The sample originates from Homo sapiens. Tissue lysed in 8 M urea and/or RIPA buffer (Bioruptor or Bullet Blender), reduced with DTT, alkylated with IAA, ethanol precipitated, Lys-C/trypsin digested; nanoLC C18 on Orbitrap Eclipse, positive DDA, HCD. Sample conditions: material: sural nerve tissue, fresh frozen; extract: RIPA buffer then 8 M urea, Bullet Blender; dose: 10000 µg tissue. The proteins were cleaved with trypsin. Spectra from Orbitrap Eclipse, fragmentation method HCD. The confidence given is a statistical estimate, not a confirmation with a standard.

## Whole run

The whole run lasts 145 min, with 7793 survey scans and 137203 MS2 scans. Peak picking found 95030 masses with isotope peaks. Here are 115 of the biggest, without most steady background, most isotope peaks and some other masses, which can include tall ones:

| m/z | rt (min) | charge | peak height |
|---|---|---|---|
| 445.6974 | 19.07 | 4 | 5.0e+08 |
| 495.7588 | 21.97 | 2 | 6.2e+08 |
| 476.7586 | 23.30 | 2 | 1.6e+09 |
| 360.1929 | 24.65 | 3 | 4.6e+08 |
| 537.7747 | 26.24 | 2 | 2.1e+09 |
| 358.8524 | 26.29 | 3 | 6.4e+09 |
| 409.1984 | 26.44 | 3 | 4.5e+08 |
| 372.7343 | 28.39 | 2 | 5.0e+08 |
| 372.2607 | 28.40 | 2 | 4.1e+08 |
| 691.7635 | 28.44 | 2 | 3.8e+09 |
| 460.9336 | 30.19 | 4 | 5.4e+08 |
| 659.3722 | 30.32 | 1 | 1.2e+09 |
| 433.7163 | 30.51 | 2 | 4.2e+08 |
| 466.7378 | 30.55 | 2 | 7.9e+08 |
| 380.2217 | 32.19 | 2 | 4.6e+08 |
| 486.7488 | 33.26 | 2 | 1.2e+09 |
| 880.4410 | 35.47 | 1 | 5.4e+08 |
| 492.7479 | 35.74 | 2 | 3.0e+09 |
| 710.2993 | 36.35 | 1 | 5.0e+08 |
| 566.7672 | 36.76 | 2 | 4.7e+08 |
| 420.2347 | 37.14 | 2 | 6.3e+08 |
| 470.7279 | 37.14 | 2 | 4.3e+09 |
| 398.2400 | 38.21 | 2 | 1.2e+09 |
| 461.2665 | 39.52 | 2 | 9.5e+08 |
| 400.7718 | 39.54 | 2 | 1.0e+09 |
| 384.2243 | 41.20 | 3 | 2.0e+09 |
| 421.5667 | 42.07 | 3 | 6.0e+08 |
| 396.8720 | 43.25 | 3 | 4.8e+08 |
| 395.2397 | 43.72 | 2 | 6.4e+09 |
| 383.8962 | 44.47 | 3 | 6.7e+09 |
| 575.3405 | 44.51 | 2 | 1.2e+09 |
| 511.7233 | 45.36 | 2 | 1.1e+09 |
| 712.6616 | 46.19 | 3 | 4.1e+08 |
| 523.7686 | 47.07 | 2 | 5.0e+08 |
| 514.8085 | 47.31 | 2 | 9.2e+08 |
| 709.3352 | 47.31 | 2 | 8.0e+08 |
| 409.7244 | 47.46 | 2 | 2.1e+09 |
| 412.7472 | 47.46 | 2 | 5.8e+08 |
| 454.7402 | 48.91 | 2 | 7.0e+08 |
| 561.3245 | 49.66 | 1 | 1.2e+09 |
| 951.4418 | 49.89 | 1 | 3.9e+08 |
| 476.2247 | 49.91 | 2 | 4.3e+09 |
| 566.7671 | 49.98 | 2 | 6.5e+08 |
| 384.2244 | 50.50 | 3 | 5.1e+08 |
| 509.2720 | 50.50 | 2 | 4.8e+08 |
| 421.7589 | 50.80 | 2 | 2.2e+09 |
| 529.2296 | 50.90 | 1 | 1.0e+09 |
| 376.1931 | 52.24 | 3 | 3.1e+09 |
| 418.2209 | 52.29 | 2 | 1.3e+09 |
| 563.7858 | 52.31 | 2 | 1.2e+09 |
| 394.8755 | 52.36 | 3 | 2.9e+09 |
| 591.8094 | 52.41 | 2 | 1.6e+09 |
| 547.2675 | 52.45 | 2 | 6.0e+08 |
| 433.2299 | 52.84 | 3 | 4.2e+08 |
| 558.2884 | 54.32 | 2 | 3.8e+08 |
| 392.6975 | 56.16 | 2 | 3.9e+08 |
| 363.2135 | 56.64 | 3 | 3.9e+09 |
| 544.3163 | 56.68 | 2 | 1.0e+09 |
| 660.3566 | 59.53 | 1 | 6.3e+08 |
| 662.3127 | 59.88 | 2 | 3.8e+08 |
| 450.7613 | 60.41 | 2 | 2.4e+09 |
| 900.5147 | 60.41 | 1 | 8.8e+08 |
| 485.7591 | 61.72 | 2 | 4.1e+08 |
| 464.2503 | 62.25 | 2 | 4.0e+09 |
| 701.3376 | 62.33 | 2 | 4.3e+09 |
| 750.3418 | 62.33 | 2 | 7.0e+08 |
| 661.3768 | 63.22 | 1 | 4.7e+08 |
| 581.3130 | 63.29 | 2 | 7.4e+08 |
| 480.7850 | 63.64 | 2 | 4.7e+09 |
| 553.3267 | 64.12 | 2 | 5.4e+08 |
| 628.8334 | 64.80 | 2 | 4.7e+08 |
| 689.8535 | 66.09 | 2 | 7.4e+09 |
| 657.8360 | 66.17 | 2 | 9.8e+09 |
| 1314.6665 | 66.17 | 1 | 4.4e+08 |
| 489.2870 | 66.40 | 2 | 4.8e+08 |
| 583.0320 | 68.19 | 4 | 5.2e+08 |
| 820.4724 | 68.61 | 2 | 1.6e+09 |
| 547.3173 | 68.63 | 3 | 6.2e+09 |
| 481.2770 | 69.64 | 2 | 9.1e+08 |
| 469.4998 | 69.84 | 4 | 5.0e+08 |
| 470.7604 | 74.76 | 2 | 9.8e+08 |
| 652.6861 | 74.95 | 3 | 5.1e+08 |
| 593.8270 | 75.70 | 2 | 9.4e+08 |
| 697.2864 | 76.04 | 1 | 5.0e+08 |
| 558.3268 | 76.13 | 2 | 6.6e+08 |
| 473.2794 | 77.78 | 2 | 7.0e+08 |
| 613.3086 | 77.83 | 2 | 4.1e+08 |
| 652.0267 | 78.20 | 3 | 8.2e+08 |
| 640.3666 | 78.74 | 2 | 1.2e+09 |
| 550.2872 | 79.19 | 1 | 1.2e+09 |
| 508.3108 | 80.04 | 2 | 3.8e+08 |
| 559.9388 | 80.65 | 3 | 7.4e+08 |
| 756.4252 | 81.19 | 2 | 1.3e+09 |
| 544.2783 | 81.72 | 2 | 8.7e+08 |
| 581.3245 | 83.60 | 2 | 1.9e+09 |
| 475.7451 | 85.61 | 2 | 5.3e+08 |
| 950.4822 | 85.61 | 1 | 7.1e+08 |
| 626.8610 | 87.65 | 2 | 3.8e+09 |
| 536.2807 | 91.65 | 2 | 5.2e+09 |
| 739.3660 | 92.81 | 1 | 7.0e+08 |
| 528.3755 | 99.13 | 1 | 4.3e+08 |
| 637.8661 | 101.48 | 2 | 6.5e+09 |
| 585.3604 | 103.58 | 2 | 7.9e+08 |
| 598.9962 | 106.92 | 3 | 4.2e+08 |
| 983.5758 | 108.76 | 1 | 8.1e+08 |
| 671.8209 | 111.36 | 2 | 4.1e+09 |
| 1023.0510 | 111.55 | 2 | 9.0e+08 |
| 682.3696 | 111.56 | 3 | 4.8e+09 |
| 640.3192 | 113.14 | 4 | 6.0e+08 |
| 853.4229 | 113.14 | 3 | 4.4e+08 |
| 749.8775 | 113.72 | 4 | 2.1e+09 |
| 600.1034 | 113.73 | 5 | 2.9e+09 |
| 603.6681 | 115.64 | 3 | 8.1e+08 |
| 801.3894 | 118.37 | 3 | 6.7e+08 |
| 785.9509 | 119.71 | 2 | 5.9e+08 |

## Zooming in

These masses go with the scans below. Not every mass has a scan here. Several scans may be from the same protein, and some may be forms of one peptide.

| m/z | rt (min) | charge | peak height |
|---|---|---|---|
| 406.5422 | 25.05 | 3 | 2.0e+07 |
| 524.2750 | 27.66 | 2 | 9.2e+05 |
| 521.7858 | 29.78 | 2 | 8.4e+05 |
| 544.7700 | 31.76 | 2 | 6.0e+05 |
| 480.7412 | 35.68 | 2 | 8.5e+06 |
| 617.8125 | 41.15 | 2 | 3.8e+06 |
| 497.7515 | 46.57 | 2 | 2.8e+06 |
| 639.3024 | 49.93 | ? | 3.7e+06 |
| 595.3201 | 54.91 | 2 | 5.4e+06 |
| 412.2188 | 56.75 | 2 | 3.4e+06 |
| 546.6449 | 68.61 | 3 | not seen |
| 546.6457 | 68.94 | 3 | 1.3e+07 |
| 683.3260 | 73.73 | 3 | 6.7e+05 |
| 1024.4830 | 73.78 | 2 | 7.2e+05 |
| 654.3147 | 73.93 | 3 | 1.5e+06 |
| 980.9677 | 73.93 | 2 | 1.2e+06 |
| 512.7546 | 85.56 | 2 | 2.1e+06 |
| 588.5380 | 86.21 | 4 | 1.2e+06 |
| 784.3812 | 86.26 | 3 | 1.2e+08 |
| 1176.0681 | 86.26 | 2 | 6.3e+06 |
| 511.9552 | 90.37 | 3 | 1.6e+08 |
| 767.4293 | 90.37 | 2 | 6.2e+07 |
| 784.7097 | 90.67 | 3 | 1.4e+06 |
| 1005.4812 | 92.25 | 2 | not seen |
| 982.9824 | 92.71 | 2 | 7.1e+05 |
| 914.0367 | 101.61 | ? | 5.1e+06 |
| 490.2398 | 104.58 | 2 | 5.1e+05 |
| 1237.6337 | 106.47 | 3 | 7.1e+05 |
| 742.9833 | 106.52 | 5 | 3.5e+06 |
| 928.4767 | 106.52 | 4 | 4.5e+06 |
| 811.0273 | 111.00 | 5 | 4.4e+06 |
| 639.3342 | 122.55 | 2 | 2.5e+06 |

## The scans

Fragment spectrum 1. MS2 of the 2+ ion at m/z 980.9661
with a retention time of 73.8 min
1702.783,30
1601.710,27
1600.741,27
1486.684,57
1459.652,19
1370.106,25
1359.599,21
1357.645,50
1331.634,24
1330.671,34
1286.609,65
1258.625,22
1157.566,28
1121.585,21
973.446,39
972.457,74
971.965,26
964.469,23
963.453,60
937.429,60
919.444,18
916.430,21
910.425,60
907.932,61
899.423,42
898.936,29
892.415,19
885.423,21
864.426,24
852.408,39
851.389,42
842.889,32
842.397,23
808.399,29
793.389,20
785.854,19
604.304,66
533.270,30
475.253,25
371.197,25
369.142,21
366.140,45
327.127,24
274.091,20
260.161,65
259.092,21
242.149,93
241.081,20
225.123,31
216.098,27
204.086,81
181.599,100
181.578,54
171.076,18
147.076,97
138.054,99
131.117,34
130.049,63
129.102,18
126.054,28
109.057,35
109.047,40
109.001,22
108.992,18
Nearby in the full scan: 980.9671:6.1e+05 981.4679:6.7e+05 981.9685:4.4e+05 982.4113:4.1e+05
Peptide candidates:
1. LQEEMLQREEAENTLQ (99%)
Matched peaks: 130.049 is y1-NH3, 147.076 is y1, 216.098 is int NT, 225.123 is b2-NH3, 241.081 is int EE-H2O, 242.149 is b2, 259.092 is int EE, 260.161 is y2, 371.197 is b3, 475.253 is y4, 604.304 is y5, 842.397 is b14-H2O²⁺, 842.889 is b14-NH3²⁺, 851.389 is b14²⁺, 898.936 is b15-H2O²⁺, 899.423 is b15-NH3²⁺, 907.932 is b15²⁺, 971.965 is precursor-H2O²⁺, 972.457 is precursor-NH3²⁺, 1157.566 is b9, 1286.609 is b10, 1330.671 is y11, 1357.645 is b11, 1486.684 is b12, 1600.741 is b13, 1702.783 is y14-NH3

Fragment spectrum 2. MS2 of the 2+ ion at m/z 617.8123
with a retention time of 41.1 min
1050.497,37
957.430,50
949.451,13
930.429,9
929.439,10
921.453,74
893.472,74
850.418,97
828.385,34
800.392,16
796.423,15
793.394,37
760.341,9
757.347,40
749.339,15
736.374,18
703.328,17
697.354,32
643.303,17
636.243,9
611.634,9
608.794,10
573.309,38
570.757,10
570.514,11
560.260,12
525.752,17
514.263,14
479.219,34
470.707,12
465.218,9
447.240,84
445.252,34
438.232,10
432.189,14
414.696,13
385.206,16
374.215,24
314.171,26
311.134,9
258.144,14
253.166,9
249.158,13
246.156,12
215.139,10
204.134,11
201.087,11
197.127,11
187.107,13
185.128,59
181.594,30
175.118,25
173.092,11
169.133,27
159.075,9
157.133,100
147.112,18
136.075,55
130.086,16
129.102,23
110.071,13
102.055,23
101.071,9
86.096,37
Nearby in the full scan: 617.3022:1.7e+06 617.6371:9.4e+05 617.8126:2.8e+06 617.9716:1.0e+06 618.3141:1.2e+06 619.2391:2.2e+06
Peptide candidates:
1. ALEAGGYQAGAAR (99%)
Matched peaks: 86.096 is immonium L/I, 101.071 is immonium Q, 102.055 is immonium E, 136.075 is immonium Y, 157.133 is a2, 173.092 is int EA-CO, 175.118 is y1, 185.128 is b2, 201.087 is int EA, 246.156 is y2, 314.171 is b3, 374.215 is y4, 385.206 is b4, 445.252 is y5, 525.752 is y11²⁺, 573.309 is y6, 736.374 is y7, 793.394 is y8, 850.418 is y9, 921.453 is y10, 1050.497 is y11

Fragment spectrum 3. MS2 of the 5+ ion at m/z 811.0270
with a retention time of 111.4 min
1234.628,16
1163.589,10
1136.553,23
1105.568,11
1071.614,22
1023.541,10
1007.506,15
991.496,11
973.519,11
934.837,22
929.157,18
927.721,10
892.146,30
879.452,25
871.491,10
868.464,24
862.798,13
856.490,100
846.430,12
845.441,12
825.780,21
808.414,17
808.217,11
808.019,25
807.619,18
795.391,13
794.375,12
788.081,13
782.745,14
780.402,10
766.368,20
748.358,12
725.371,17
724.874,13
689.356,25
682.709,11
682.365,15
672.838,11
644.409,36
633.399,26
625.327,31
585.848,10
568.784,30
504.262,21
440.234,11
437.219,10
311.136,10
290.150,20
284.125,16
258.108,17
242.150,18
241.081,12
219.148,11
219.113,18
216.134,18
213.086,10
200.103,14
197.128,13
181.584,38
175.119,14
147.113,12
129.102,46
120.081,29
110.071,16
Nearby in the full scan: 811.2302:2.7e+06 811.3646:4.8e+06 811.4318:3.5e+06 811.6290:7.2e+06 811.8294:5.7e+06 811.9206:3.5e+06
Peptide candidates:
1. KLHEEEIQELQAQIQEQHVQIDVDVSKPDLTAALR (90%)
Matched peaks: 110.071 is immonium H, 175.119 is y1, 200.103 is int QA, 213.086 is int PD, 216.134 is int SK, 242.150 is int IQ, 258.108 is int QE, 440.234 is b7²⁺, 504.262 is b8²⁺, 568.784 is b9²⁺, 585.848 is y11²⁺, 625.327 is b10²⁺, 644.409 is y6, 689.356 is b11²⁺, 724.874 is b12²⁺, 725.371 is b12²⁺ M+1, 748.358 is b6-H2O, 766.368 is b6, 788.081 is y21³⁺, 807.619 is precursor-NH3⁵⁺, 825.780 is y22³⁺, 845.441 is b14²⁺, 856.490 is y8, 868.464 is y23³⁺, 879.452 is b7, 892.146 is y24³⁺, 934.837 is y25³⁺, 1007.506 is b8, 1071.614 is y10, 1136.553 is b9

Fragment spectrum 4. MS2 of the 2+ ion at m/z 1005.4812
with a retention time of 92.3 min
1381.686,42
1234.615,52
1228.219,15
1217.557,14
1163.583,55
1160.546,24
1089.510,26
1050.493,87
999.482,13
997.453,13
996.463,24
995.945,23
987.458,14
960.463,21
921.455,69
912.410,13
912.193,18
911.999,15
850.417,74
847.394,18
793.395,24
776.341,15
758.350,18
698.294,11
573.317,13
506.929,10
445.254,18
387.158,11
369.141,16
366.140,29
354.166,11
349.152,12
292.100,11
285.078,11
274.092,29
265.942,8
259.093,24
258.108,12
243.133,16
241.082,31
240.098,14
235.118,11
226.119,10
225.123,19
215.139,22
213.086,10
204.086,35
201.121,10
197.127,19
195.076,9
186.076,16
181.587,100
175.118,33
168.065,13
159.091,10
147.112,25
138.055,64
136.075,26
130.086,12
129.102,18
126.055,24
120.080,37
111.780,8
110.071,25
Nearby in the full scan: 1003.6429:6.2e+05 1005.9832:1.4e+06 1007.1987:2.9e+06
Compared with scan 2, this peptide measures about 775.34 Da heavier. Shared peaks include scan 2's y1, y5, y6, y8, y9, y10 and y11. Shifted by that mass: scan 2's b2 to 960.463 (b8 here), b3 to 1089.510 (b9 here), b4 to 1160.546 (b10 here).
Peptide candidates:
1. ELEEQFALEAGGYQAGAAR (99%)
Matched peaks: 120.080 is immonium F, 136.075 is immonium Y, 175.118 is y1, 215.139 is a2, 225.123 is b2-H2O, 240.098 is int EQ-H2O, 241.082 is int EE-H2O, 243.133 is b2, 258.108 is int EQ, 259.093 is int EE, 349.152 is int GYQ, 354.166 is b3-H2O, 445.254 is y5, 573.317 is y6, 776.341 is b6, 793.395 is y8, 847.394 is b7, 850.417 is y9, 921.455 is y10, 960.463 is b8, 996.463 is precursor-H2O²⁺, 1050.493 is y11, 1089.510 is b9, 1160.546 is b10, 1163.583 is y12, 1217.557 is b11, 1234.615 is y13, 1381.686 is y14

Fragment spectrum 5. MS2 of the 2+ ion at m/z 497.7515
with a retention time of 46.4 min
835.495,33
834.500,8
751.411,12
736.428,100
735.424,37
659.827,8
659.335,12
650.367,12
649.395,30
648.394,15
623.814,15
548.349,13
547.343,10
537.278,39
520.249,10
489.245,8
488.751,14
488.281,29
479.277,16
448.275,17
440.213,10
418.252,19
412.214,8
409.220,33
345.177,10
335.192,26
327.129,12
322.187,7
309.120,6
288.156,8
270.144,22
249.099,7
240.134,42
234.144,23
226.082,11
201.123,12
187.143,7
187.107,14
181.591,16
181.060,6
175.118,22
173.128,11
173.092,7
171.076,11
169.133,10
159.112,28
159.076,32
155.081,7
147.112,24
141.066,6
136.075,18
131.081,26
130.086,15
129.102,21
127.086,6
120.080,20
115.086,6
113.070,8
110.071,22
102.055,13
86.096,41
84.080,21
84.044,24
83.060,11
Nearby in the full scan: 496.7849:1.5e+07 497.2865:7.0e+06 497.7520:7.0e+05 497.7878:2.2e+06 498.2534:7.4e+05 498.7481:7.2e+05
Peptide candidates:
1. ENTLQSFR (99%)
Matched peaks: 84.044 is immonium E-H2O, 86.096 is immonium L/I, 102.055 is a1, 120.080 is immonium F, 175.118 is y1, 226.082 is b2-H2O, 322.187 is y2, 327.129 is b3-H2O, 409.220 is y3, 440.213 is b4-H2O, 488.751 is precursor-H2O²⁺, 520.249 is y4-NH3, 537.278 is y4, 650.367 is y5, 751.411 is y6

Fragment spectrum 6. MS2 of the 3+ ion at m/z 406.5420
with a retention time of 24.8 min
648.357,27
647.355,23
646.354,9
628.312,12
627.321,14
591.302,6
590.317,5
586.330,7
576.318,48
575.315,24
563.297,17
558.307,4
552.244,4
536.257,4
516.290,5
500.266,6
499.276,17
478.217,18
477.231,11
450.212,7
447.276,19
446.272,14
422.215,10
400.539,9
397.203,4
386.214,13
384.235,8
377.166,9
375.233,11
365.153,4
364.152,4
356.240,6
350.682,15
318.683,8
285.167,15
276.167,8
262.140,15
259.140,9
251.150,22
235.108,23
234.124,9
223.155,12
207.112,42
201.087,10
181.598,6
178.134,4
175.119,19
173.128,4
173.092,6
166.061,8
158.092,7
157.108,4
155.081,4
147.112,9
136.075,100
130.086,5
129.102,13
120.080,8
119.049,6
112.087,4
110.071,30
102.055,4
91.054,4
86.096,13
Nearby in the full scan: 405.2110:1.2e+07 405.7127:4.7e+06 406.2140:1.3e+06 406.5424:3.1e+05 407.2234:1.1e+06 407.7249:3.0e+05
Peptide candidates:
1. RQVDQLTN[Deamidated]DK (80%)
Matched peaks: 86.096 is immonium L/I, 112.087 is immonium R-NH3, 129.102 is y1-H2O, 130.086 is y1-NH3, 147.112 is y1, 262.140 is y2, 285.167 is b2, 356.240 is a3, 377.166 is y3, 384.235 is b3, 400.539 is precursor-H2O³⁺, 478.217 is y4, 536.257 is b9²⁺, 591.302 is y5, 627.321 is b5

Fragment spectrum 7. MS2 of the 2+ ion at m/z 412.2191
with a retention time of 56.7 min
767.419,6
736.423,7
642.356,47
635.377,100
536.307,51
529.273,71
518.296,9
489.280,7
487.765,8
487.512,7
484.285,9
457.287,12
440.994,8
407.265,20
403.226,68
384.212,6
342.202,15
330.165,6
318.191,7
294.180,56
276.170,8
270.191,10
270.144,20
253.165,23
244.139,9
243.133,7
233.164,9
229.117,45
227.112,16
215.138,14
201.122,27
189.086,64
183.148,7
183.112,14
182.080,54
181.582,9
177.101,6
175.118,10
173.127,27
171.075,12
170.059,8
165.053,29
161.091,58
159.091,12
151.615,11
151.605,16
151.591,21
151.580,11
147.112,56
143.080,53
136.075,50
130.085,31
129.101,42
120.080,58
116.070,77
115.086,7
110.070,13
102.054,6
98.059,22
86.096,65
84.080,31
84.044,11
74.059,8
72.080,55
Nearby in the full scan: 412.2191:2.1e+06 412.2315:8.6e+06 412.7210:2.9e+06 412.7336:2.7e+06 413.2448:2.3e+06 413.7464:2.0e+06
Peptide candidates: unidentified

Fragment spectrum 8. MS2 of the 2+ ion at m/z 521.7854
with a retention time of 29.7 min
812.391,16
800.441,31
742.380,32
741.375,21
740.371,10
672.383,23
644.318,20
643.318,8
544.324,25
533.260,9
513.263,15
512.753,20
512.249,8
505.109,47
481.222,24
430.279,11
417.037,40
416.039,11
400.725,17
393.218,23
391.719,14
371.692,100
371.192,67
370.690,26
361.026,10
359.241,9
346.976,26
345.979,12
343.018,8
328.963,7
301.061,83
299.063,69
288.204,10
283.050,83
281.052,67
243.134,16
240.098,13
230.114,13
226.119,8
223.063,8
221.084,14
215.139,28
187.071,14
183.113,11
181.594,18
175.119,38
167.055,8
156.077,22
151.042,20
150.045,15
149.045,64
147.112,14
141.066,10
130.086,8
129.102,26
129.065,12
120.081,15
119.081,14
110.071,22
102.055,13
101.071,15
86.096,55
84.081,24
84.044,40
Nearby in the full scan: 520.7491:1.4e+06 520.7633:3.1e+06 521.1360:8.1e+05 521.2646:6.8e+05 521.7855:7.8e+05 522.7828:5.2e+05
Peptide candidates:
1. LEQQNAALR (99%)
Matched peaks: 84.044 is immonium E-H2O, 86.096 is immonium L/I, 101.071 is immonium Q, 102.055 is immonium E, 175.119 is y1, 215.139 is a2, 243.134 is b2, 288.204 is y2, 359.241 is y3, 371.192 is b3, 400.725 is y7²⁺, 430.279 is y4, 544.324 is y5, 672.383 is y6, 800.441 is y7

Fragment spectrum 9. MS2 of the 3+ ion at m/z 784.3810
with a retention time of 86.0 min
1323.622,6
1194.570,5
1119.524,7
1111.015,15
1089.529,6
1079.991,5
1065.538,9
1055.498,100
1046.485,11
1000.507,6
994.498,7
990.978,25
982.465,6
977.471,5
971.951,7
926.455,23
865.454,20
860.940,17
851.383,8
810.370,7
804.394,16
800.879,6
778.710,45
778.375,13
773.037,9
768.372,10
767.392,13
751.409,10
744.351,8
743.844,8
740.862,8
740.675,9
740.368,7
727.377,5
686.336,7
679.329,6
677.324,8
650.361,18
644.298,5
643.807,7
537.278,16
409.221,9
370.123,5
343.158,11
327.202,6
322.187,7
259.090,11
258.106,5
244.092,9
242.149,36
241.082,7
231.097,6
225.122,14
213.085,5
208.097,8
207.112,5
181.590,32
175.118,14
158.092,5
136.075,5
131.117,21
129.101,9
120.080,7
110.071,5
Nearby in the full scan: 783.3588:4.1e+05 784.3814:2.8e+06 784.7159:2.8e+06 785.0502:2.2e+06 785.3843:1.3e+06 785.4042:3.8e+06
Relative to scan 1, the neutral mass is about 390.20 Da heavier. Recurring here: that scan's b2 and b14²⁺. Shifted by that mass: scan 1's y1 to 537.278 (y4 here), y2 to 650.361 (y5 here), y4 to 865.454 (y7 here), y5 to 994.498 (y8 here).
Peptide candidates:
1. LQEEMLQREEAENTLQSFR (99%)
Matched peaks: 120.080 is immonium F, 158.092 is y1-NH3, 175.118 is y1, 225.122 is b2-NH3, 231.097 is int EE-CO, 241.082 is int EE-H2O, 242.149 is b2, 244.092 is int EN, 258.106 is int QE, 259.090 is int EE, 322.187 is y2, 409.221 is y3, 537.278 is y4, 643.807 is b10²⁺, 650.361 is y5, 679.329 is b11²⁺, 740.368 is y12²⁺, 743.844 is b12²⁺, 744.351 is b6, 751.409 is y6, 778.375 is precursor-H2O³⁺, 778.710 is precursor-NH3³⁺, 800.879 is b13²⁺, 804.394 is y13²⁺, 851.383 is b14²⁺, 860.940 is y14²⁺, 865.454 is y7, 926.455 is y15²⁺, 971.951 is b16²⁺, 977.471 is y8-NH3, 982.465 is y16-NH3²⁺, 990.978 is y16²⁺, 994.498 is y8, 1046.485 is y17-H2O²⁺, 1055.498 is y17²⁺, 1065.538 is y9, 1079.991 is b18-H2O²⁺, 1111.015 is y18-NH3²⁺, 1119.524 is y18²⁺, 1194.570 is y10, 1323.622 is y11

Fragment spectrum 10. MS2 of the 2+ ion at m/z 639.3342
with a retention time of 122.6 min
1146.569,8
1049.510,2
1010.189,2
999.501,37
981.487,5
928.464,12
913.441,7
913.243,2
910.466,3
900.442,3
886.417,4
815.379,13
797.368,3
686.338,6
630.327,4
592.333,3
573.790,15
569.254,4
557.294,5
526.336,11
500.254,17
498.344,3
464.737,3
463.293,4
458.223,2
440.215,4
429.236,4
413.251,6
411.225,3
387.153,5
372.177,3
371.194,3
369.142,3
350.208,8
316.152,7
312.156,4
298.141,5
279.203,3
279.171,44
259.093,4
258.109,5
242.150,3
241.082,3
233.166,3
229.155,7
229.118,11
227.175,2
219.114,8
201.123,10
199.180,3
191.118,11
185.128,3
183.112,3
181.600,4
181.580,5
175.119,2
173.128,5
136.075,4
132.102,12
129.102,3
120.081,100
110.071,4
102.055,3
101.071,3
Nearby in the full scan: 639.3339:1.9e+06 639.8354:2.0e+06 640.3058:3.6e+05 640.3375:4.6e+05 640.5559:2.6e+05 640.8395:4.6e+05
Peptide candidates:
1. VESLQEEIAFL (99%)
Matched peaks: 101.071 is immonium Q, 102.055 is immonium E, 120.081 is immonium F, 132.102 is y1, 185.128 is int IA, 191.118 is int AF-CO, 201.123 is a2, 219.114 is int AF, 229.118 is b2, 241.082 is int EE-H2O, 242.150 is int LQ, 258.109 is int QE, 259.093 is int EE, 279.171 is y2, 298.141 is b3-H2O, 316.152 is b3, 350.208 is y3, 369.142 is int QEE-H2O, 371.194 is int LQE, 372.177 is int EEI, 387.153 is int QEE, 411.225 is b4-H2O, 429.236 is b4, 458.223 is int ESLQ, 463.293 is y4, 557.294 is b5, 592.333 is y5, 630.327 is precursor-H2O²⁺, 686.338 is b6, 797.368 is b7-H2O, 815.379 is b7, 928.464 is b8, 981.487 is b9-H2O, 999.501 is b9, 1146.569 is b10

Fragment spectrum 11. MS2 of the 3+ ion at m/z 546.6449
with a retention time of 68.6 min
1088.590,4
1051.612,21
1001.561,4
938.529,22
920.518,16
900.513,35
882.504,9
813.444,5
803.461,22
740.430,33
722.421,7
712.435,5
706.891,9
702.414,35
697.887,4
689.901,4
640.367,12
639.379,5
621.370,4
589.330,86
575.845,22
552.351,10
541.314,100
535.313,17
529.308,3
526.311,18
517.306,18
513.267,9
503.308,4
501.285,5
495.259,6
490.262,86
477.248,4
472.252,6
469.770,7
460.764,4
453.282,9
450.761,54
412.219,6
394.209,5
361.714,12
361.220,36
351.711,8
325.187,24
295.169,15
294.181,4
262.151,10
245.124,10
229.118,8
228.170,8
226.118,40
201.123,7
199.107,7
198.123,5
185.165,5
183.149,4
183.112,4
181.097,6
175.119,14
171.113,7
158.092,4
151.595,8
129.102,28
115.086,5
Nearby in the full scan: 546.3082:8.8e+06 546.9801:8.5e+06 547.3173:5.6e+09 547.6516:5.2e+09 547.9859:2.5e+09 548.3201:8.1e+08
Peptide candidates: no reliable match

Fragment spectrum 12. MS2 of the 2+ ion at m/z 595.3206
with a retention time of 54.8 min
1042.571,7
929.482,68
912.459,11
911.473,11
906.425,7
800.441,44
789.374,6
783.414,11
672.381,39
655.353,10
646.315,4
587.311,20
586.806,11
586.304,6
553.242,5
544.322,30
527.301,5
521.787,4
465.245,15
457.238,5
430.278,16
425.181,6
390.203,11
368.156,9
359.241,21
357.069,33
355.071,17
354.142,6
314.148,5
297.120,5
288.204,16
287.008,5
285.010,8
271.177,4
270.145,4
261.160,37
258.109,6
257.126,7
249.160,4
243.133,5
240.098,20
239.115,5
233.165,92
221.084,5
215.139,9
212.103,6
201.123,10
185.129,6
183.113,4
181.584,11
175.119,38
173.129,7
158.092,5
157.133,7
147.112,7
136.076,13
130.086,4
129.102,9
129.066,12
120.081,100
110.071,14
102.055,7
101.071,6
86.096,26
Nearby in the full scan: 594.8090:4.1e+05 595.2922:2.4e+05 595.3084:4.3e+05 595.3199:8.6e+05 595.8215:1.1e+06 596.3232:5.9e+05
Compared with scan 8, the neutral mass is about 147.07 Da heavier. Recurring here: that scan's y1, y2, y3, y4, y5, y6 and y7. Shifted by that mass: that scan's b2 to 390.203 (b3 here).
Peptide candidates:
1. FLEQQNAALR (99%)
Matched peaks: 86.096 is immonium L/I, 101.071 is immonium Q, 102.055 is immonium E, 120.081 is immonium F, 157.133 is int AL-CO, 158.092 is y1-NH3, 175.119 is y1, 185.129 is int AL, 215.139 is int LE-CO, 233.165 is a2, 240.098 is int EQ-H2O, 243.133 is int LE, 257.126 is int QQ, 258.109 is int EQ, 261.160 is b2, 271.177 is y2-NH3, 288.204 is y2, 314.148 is int QNA, 359.241 is y3, 390.203 is b3, 430.278 is y4, 465.245 is y8²⁺, 521.787 is y9²⁺, 544.322 is y5, 586.806 is precursor-NH3²⁺, 646.315 is b5, 655.353 is y6-NH3, 672.381 is y6, 783.414 is y7-NH3, 800.441 is y7, 911.473 is y8-H2O, 912.459 is y8-NH3, 929.482 is y8, 1042.571 is y9

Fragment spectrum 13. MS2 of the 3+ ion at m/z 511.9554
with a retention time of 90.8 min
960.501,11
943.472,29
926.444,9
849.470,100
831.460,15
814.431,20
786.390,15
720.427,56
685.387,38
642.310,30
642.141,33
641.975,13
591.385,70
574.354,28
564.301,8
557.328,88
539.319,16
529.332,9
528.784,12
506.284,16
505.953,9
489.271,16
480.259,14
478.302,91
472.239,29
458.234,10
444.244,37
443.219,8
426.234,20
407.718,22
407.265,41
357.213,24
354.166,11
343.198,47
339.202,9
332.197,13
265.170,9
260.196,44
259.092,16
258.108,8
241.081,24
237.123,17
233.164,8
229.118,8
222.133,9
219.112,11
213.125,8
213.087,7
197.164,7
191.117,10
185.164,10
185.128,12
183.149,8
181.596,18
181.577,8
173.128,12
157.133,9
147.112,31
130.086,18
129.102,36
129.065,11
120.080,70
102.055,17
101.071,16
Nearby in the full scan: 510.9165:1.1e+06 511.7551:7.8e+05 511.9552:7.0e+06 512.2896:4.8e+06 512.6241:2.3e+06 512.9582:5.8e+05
Peptide candidates:
1. KVESLQEEIAFLK (99%)
Matched peaks: 101.071 is immonium Q, 102.055 is immonium E, 120.080 is immonium F, 129.102 is y1-H2O, 130.086 is y1-NH3, 147.112 is y1, 157.133 is int IA-CO, 185.128 is int IA, 191.117 is int AF-CO, 219.112 is int AF, 229.118 is int VE, 241.081 is int EE-H2O, 258.108 is int QE, 259.092 is int EE, 260.196 is y2, 332.197 is int IAF, 339.202 is b3-H2O, 343.198 is b6²⁺, 357.213 is b3, 407.265 is y3, 407.718 is b7²⁺, 426.234 is b4-H2O, 444.244 is b4, 472.239 is b8²⁺, 478.302 is y4, 480.259 is y8-H2O²⁺, 489.271 is y8²⁺, 505.953 is precursor-H2O³⁺, 506.284 is precursor-NH3³⁺, 528.784 is b9²⁺, 529.332 is a5, 539.319 is b5-H2O, 557.328 is b5, 564.301 is b10²⁺, 574.354 is y5-NH3, 591.385 is y5, 685.387 is b6, 720.427 is y6, 814.431 is b7, 831.460 is y7-H2O, 849.470 is y7, 926.444 is b8-NH3, 943.472 is b8, 960.501 is y8-NH3

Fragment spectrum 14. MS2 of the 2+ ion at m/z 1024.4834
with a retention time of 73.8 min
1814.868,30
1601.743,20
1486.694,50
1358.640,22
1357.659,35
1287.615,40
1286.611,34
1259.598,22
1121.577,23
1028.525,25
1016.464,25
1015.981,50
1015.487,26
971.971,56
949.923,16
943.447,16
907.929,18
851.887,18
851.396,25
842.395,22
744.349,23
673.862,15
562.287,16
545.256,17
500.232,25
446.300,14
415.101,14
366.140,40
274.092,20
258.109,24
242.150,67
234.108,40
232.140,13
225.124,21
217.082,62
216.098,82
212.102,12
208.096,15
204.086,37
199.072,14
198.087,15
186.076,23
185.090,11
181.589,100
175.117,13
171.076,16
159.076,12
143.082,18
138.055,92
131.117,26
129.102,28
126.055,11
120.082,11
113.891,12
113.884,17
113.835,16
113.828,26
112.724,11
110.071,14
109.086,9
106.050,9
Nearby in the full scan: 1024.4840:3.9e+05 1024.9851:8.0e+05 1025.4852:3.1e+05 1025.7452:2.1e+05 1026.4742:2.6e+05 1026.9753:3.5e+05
Relative to scan 1, the neutral mass is about 87.03 Da heavier. Shared peaks include scan 1's b2, b10, b11, b12, b14²⁺ and b15²⁺. Shifted by that mass: scan 1's y1 to 234.108 (y2 here), y4 to 562.287 (y5 here).
Peptide candidates:
1. LQEEMLQREEAENTLQS (99%)
Matched peaks: 106.050 is y1, 216.098 is y2-H2O, 217.082 is y2-NH3, 225.124 is b2-NH3, 234.108 is y2, 242.150 is b2, 258.109 is int QE, 500.232 is b4, 545.256 is y5-NH3, 562.287 is y5, 744.349 is b6, 842.395 is b14-H2O²⁺, 851.396 is b14²⁺, 907.929 is b15²⁺, 971.971 is b16²⁺, 1015.487 is precursor-H2O²⁺, 1015.981 is precursor-NH3²⁺, 1028.525 is b8, 1286.611 is b10, 1287.615 is b10 M+1, 1357.659 is b11, 1486.694 is b12, 1814.868 is b15

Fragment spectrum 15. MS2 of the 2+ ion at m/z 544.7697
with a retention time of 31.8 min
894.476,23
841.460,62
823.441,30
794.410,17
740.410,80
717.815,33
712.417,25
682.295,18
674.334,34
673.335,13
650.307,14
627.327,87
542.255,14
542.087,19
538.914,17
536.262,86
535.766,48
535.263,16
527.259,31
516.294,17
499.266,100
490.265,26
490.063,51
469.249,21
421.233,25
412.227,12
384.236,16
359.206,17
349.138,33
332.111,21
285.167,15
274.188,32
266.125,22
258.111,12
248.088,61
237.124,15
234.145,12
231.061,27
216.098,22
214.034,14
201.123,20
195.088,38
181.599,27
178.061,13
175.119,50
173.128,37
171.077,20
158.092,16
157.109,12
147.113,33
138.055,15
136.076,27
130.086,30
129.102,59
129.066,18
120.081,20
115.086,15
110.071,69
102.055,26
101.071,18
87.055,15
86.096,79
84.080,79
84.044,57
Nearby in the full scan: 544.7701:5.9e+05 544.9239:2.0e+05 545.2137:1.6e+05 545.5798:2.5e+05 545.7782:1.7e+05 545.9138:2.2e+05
Peptide candidates:
1. RQVDQLTND (99%)
Matched peaks: 84.044 is immonium Q-NH3, 86.096 is immonium L/I, 87.055 is immonium N, 101.071 is immonium Q, 231.061 is y2-NH3, 248.088 is y2, 285.167 is b2, 332.111 is y3-NH3, 349.138 is y3, 384.236 is b3, 412.227 is b7-H2O²⁺, 421.233 is b7²⁺, 469.249 is b8-H2O²⁺, 499.266 is b4, 535.766 is precursor-H2O²⁺, 536.262 is precursor-NH3²⁺, 627.327 is b5, 712.417 is a6, 740.410 is b6, 823.441 is b7-H2O, 841.460 is b7

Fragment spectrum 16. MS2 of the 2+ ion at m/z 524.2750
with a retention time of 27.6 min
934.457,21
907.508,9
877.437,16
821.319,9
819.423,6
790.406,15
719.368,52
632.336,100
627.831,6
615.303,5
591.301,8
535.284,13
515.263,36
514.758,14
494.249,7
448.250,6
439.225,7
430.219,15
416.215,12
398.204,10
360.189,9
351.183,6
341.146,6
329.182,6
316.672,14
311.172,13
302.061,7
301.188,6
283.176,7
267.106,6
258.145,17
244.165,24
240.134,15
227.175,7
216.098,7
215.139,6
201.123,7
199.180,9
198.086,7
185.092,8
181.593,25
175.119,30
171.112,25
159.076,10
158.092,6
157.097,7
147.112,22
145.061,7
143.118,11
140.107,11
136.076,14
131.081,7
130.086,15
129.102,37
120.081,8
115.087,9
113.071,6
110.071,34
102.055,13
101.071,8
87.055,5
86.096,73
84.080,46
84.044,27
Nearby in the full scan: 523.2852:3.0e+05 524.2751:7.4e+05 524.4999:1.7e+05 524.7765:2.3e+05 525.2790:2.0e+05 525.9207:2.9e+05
Peptide candidates:
1. LGSASPSSSVR (99%)
Matched peaks: 86.096 is immonium L/I, 131.081 is int SA-CO, 143.118 is a2, 145.061 is int GS, 157.097 is int SP-CO, 158.092 is y1-NH3, 159.076 is int SA, 171.112 is b2, 175.119 is y1, 185.092 is int SP, 198.086 is int GSA-H2O, 216.098 is int GSA, 240.134 is b3-H2O, 258.145 is b3, 301.188 is a4, 311.172 is b4-H2O, 316.672 is y6²⁺, 329.182 is b4, 351.183 is y7-H2O²⁺, 360.189 is y7²⁺, 398.204 is b5-H2O, 416.215 is b5, 430.219 is y9-H2O²⁺, 439.225 is y9²⁺, 448.250 is y4, 535.284 is y5, 632.336 is y6, 719.368 is y7, 790.406 is y8, 877.437 is y9, 934.457 is y10

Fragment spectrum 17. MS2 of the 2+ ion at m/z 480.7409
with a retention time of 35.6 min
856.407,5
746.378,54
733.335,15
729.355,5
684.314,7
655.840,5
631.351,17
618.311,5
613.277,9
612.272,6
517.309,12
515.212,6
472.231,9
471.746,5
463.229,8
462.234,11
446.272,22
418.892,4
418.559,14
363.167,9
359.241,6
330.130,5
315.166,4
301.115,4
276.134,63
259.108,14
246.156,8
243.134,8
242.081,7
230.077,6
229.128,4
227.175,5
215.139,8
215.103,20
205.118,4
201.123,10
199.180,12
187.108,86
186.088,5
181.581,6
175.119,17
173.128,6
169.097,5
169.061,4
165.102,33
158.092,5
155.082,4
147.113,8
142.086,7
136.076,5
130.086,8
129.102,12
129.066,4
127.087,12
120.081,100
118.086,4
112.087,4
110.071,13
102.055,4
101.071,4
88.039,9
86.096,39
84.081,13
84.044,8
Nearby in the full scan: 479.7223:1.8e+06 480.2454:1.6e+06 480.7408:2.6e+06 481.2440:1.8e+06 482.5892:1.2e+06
Peptide candidates:
1. DVDNASLAR (99%)
Matched peaks: 86.096 is immonium L/I, 88.039 is a1, 112.087 is immonium R-NH3, 158.092 is y1-NH3, 175.119 is y1, 187.108 is a2, 215.103 is b2, 229.128 is y2-NH3, 246.156 is y2, 301.115 is int DNA, 330.130 is b3, 359.241 is y3, 446.272 is y4, 472.231 is precursor-NH3²⁺, 515.212 is b5, 517.309 is y5, 631.351 is y6, 729.355 is y7-NH3, 746.378 is y7

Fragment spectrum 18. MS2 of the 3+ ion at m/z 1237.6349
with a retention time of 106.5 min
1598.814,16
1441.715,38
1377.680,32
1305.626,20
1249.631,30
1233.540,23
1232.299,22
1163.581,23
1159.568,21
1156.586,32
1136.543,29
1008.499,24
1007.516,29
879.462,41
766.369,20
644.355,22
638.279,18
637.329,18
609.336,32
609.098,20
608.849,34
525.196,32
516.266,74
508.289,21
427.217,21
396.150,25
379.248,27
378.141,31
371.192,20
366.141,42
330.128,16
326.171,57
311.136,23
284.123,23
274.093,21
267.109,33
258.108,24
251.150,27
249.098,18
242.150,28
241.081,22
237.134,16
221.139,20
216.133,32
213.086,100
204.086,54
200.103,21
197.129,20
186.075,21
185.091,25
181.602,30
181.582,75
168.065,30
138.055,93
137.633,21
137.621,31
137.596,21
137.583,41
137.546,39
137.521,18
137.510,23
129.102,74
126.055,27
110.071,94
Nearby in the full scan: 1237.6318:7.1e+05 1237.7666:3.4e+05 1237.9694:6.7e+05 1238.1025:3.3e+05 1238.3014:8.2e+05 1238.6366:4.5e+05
Relative to scan 3, this peptide measures about 340.22 Da lighter. The peaks in common include that scan's b6, b7, b8 and b9. Shifted by that mass: scan 3's y8 to 516.266 (y5 here).
Peptide candidates:
1. KLHEEEIQELQAQIQEQHVQIDVDVSKPDLTA (90%)
Matched peaks: 110.071 is immonium H, 326.171 is int PDL, 330.128 is int DVD, 371.192 is int EIQ, 378.141 is int HEE-H2O, 379.248 is b3, 396.150 is int HEE, 427.217 is int PDLT, 508.289 is b4, 516.266 is y5, 525.196 is int HEEE, 609.336 is a5, 637.329 is b5, 644.355 is y6, 766.369 is b6, 879.462 is b7, 1007.516 is b8, 1136.543 is b9, 1159.568 is y11, 1249.631 is b10, 1377.680 is b11

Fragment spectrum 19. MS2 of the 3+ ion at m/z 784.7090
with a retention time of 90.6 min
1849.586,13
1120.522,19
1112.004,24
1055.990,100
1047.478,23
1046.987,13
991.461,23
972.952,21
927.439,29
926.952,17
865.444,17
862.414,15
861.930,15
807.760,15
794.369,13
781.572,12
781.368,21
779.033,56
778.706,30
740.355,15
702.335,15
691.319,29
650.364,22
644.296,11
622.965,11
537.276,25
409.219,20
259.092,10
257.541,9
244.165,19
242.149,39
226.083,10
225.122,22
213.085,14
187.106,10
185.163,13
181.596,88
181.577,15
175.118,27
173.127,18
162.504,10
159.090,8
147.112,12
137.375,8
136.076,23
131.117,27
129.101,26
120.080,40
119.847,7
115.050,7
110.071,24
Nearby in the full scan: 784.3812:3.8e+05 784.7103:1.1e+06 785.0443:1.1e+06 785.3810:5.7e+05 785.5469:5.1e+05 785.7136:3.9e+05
Compared with scan 9, the neutral mass is about 0.98 Da heavier. Shared peaks include scan 9's b2, y1, y3, y4, y5, y7 and y12²⁺. Shifted by that mass, divided by the ion's charge: that scan's b10²⁺ to 644.296, y15²⁺ to 926.952, y16²⁺ to 991.461, y17²⁺ to 1055.990.
Peptide candidates:
1. LQEEMLQ[Deamidated]REEAENTLQSFR (95%)
Matched peaks: 120.080 is immonium F, 175.118 is y1, 225.122 is b2-NH3, 242.149 is b2, 259.092 is int EE, 409.219 is y3, 537.276 is y4, 644.296 is b10²⁺, 650.364 is y5, 740.355 is y12²⁺, 778.706 is precursor-H2O³⁺, 779.033 is precursor-NH3³⁺, 865.444 is y7, 926.952 is y15²⁺, 991.461 is y16²⁺, 1046.987 is y17-H2O²⁺, 1047.478 is y17-NH3²⁺, 1055.990 is y17²⁺

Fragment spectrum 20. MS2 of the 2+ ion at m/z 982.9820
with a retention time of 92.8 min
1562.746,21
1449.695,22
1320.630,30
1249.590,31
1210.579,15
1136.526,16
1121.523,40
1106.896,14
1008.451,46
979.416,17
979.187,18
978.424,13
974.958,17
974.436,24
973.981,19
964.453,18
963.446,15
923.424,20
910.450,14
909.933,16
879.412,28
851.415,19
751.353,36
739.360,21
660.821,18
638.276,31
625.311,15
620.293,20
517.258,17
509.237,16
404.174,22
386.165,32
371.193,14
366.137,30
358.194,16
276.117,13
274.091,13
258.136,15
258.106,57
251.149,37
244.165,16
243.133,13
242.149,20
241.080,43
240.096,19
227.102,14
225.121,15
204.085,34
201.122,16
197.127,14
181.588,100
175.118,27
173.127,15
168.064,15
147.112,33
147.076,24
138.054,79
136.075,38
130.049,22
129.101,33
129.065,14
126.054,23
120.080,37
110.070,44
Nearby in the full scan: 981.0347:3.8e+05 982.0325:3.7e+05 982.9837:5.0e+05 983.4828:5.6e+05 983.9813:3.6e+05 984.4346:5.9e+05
Peptide candidates:
1. LHEEEIQELQAQIQEQ (99%)
Matched peaks: 110.070 is immonium H, 129.065 is y1-H2O, 130.049 is y1-NH3, 147.076 is y1, 251.149 is b2, 258.106 is y2-H2O, 276.117 is y2, 371.193 is int EIQ, 386.165 is y3-H2O, 404.174 is y3, 509.237 is b4, 517.258 is y4, 625.311 is b10²⁺, 638.276 is b5, 660.821 is b11²⁺, 751.353 is b6, 851.415 is a7, 879.412 is b7, 909.933 is b15²⁺, 973.981 is precursor-H2O²⁺, 1008.451 is b8, 1121.523 is b9, 1249.590 is b10, 1320.630 is b11

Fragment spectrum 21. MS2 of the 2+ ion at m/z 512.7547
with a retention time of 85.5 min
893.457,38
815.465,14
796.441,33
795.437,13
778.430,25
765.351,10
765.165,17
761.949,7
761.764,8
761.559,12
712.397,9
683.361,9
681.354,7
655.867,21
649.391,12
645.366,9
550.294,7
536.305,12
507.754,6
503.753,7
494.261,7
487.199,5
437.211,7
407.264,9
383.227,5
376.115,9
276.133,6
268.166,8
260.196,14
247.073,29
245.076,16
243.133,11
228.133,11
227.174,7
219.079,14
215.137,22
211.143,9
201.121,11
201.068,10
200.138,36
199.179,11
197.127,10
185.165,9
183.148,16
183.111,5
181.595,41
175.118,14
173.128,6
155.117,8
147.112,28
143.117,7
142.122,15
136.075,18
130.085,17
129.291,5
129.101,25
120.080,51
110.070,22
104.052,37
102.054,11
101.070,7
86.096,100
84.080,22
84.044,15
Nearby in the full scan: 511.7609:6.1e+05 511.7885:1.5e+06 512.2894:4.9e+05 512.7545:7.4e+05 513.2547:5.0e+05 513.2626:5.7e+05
Peptide candidates:
1. MDEIEFLK (99%)
Matched peaks: 84.044 is immonium E-H2O, 84.080 is immonium K-NH3, 86.096 is immonium L/I, 102.054 is immonium E, 104.052 is immonium M, 120.080 is immonium F, 129.101 is y1-H2O, 130.085 is y1-NH3, 147.112 is y1, 219.079 is a2, 247.073 is b2, 260.196 is y2, 376.115 is b3, 407.264 is y3, 487.199 is int DEIE, 536.305 is y4, 649.391 is y5, 778.430 is y6, 893.457 is y7

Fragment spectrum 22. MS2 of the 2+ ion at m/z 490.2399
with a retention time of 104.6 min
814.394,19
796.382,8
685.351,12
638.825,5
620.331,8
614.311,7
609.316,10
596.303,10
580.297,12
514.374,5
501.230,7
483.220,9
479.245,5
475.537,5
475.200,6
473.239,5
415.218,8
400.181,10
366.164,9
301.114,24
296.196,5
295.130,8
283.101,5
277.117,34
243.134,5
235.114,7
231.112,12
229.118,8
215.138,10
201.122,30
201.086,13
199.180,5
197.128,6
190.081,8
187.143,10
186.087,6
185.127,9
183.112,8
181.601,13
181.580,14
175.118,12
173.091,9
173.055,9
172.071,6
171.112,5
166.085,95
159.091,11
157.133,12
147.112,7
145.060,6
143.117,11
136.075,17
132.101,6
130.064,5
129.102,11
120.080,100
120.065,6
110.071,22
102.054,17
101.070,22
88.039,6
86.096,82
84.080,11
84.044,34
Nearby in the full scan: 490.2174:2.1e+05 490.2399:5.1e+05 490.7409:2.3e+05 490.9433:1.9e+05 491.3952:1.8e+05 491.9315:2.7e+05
Peptide candidates:
1. DGQVTLAEF (99%)
Matched peaks: 84.044 is immonium E-H2O, 86.096 is immonium L/I, 88.039 is a1, 101.070 is immonium Q, 102.054 is immonium E, 120.080 is immonium F, 145.060 is a2, 157.133 is int LA-CO, 166.085 is y1, 173.055 is b2, 173.091 is int AE-CO, 183.112 is int VT-H2O, 185.127 is int LA, 186.087 is int GQ, 187.143 is int TL-CO, 197.128 is int TL-H2O, 201.086 is int AE, 201.122 is int VT, 215.138 is int TL, 277.117 is y2-H2O, 283.101 is b3-H2O, 295.130 is y2, 301.114 is b3, 366.164 is y3, 400.181 is b4, 415.218 is int TLAE, 479.245 is y4, 483.220 is b5-H2O, 501.230 is b5, 580.297 is y5, 596.303 is b6-H2O, 614.311 is b6, 685.351 is b7, 796.382 is b8-H2O, 814.394 is b8

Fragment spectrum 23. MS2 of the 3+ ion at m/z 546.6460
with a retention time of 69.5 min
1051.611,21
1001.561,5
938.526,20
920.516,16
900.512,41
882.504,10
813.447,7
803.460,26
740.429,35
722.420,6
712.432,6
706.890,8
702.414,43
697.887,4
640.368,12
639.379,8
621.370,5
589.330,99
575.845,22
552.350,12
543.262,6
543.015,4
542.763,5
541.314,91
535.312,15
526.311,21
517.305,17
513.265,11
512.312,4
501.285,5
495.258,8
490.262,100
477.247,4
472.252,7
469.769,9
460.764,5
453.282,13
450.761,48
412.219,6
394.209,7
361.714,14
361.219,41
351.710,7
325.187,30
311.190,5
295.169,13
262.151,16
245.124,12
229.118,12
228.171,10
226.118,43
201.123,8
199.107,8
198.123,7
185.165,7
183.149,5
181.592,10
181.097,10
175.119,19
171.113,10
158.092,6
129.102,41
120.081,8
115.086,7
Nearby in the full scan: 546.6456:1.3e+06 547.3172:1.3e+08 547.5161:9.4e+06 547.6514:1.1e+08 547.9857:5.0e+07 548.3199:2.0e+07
Peptide candidates: unassigned

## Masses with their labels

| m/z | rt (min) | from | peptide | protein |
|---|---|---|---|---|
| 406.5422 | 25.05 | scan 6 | RQVDQLTN[Deamidated]DK (uncertain) | VIM, if the peptide is right |
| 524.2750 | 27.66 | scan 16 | LGSASPSSSVR | PRPH |
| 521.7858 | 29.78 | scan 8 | LEQQNAALR | PRPH |
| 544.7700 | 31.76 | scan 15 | RQVDQLTND | VIM |
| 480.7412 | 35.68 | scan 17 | DVDNASLAR | VIM |
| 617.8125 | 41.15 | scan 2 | ALEAGGYQAGAAR | PRPH |
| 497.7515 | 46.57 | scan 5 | ENTLQSFR | VIM |
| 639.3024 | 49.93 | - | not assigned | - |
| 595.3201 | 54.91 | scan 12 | FLEQQNAALR | PRPH |
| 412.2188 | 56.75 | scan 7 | not assigned | - |
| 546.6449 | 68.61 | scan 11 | not assigned | - |
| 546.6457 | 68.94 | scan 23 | not assigned | - |
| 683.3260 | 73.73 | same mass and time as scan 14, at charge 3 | LQEEMLQREEAENTLQS | VIM |
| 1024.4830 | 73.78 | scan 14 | LQEEMLQREEAENTLQS | VIM |
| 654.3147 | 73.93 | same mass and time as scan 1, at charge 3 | LQEEMLQREEAENTLQ | VIM |
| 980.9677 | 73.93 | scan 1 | LQEEMLQREEAENTLQ | VIM |
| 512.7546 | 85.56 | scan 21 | MDEIEFLK | PRPH |
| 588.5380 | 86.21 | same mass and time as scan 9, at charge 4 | LQEEMLQREEAENTLQSFR | VIM |
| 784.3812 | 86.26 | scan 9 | LQEEMLQREEAENTLQSFR | VIM |
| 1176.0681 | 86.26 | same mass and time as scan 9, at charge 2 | LQEEMLQREEAENTLQSFR | VIM |
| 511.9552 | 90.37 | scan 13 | KVESLQEEIAFLK | VIM |
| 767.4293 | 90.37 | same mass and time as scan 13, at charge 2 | KVESLQEEIAFLK | VIM |
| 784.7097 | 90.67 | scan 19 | LQEEMLQ[Deamidated]REEAENTLQSFR | VIM |
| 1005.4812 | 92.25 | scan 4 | ELEEQFALEAGGYQAGAAR | PRPH |
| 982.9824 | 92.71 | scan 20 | LHEEEIQELQAQIQEQ | VIM |
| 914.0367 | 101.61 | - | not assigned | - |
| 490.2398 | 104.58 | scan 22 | DGQVTLAEF | CAPS |
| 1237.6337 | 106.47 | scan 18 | KLHEEEIQELQAQIQEQHVQIDVDVSKPDLTA | VIM |
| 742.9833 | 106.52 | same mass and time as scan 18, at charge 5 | KLHEEEIQELQAQIQEQHVQIDVDVSKPDLTA | VIM |
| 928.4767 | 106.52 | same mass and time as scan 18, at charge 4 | KLHEEEIQELQAQIQEQHVQIDVDVSKPDLTA | VIM |
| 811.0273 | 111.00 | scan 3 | KLHEEEIQELQAQIQEQHVQIDVDVSKPDLTAALR | VIM |
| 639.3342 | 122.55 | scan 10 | VESLQEEIAFL | VIM |

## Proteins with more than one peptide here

- Scans 1, 3, 5, 9, 10, 13, 14, 15, 17, 18, 19 and 20: 11 peptides of Vimentin (VIM, P08670). These scans cover residues 159-167, 189-207, 209-217 and 223-270 of its 466 residues. Scan 6 may belong here too.
- Scans 2, 4, 8, 12, 16 and 21: 6 peptides of Peripherin (PRPH, P41219). These scans cover residues 46-56, 117-126, 222-229 and 342-360 of its 470 residues.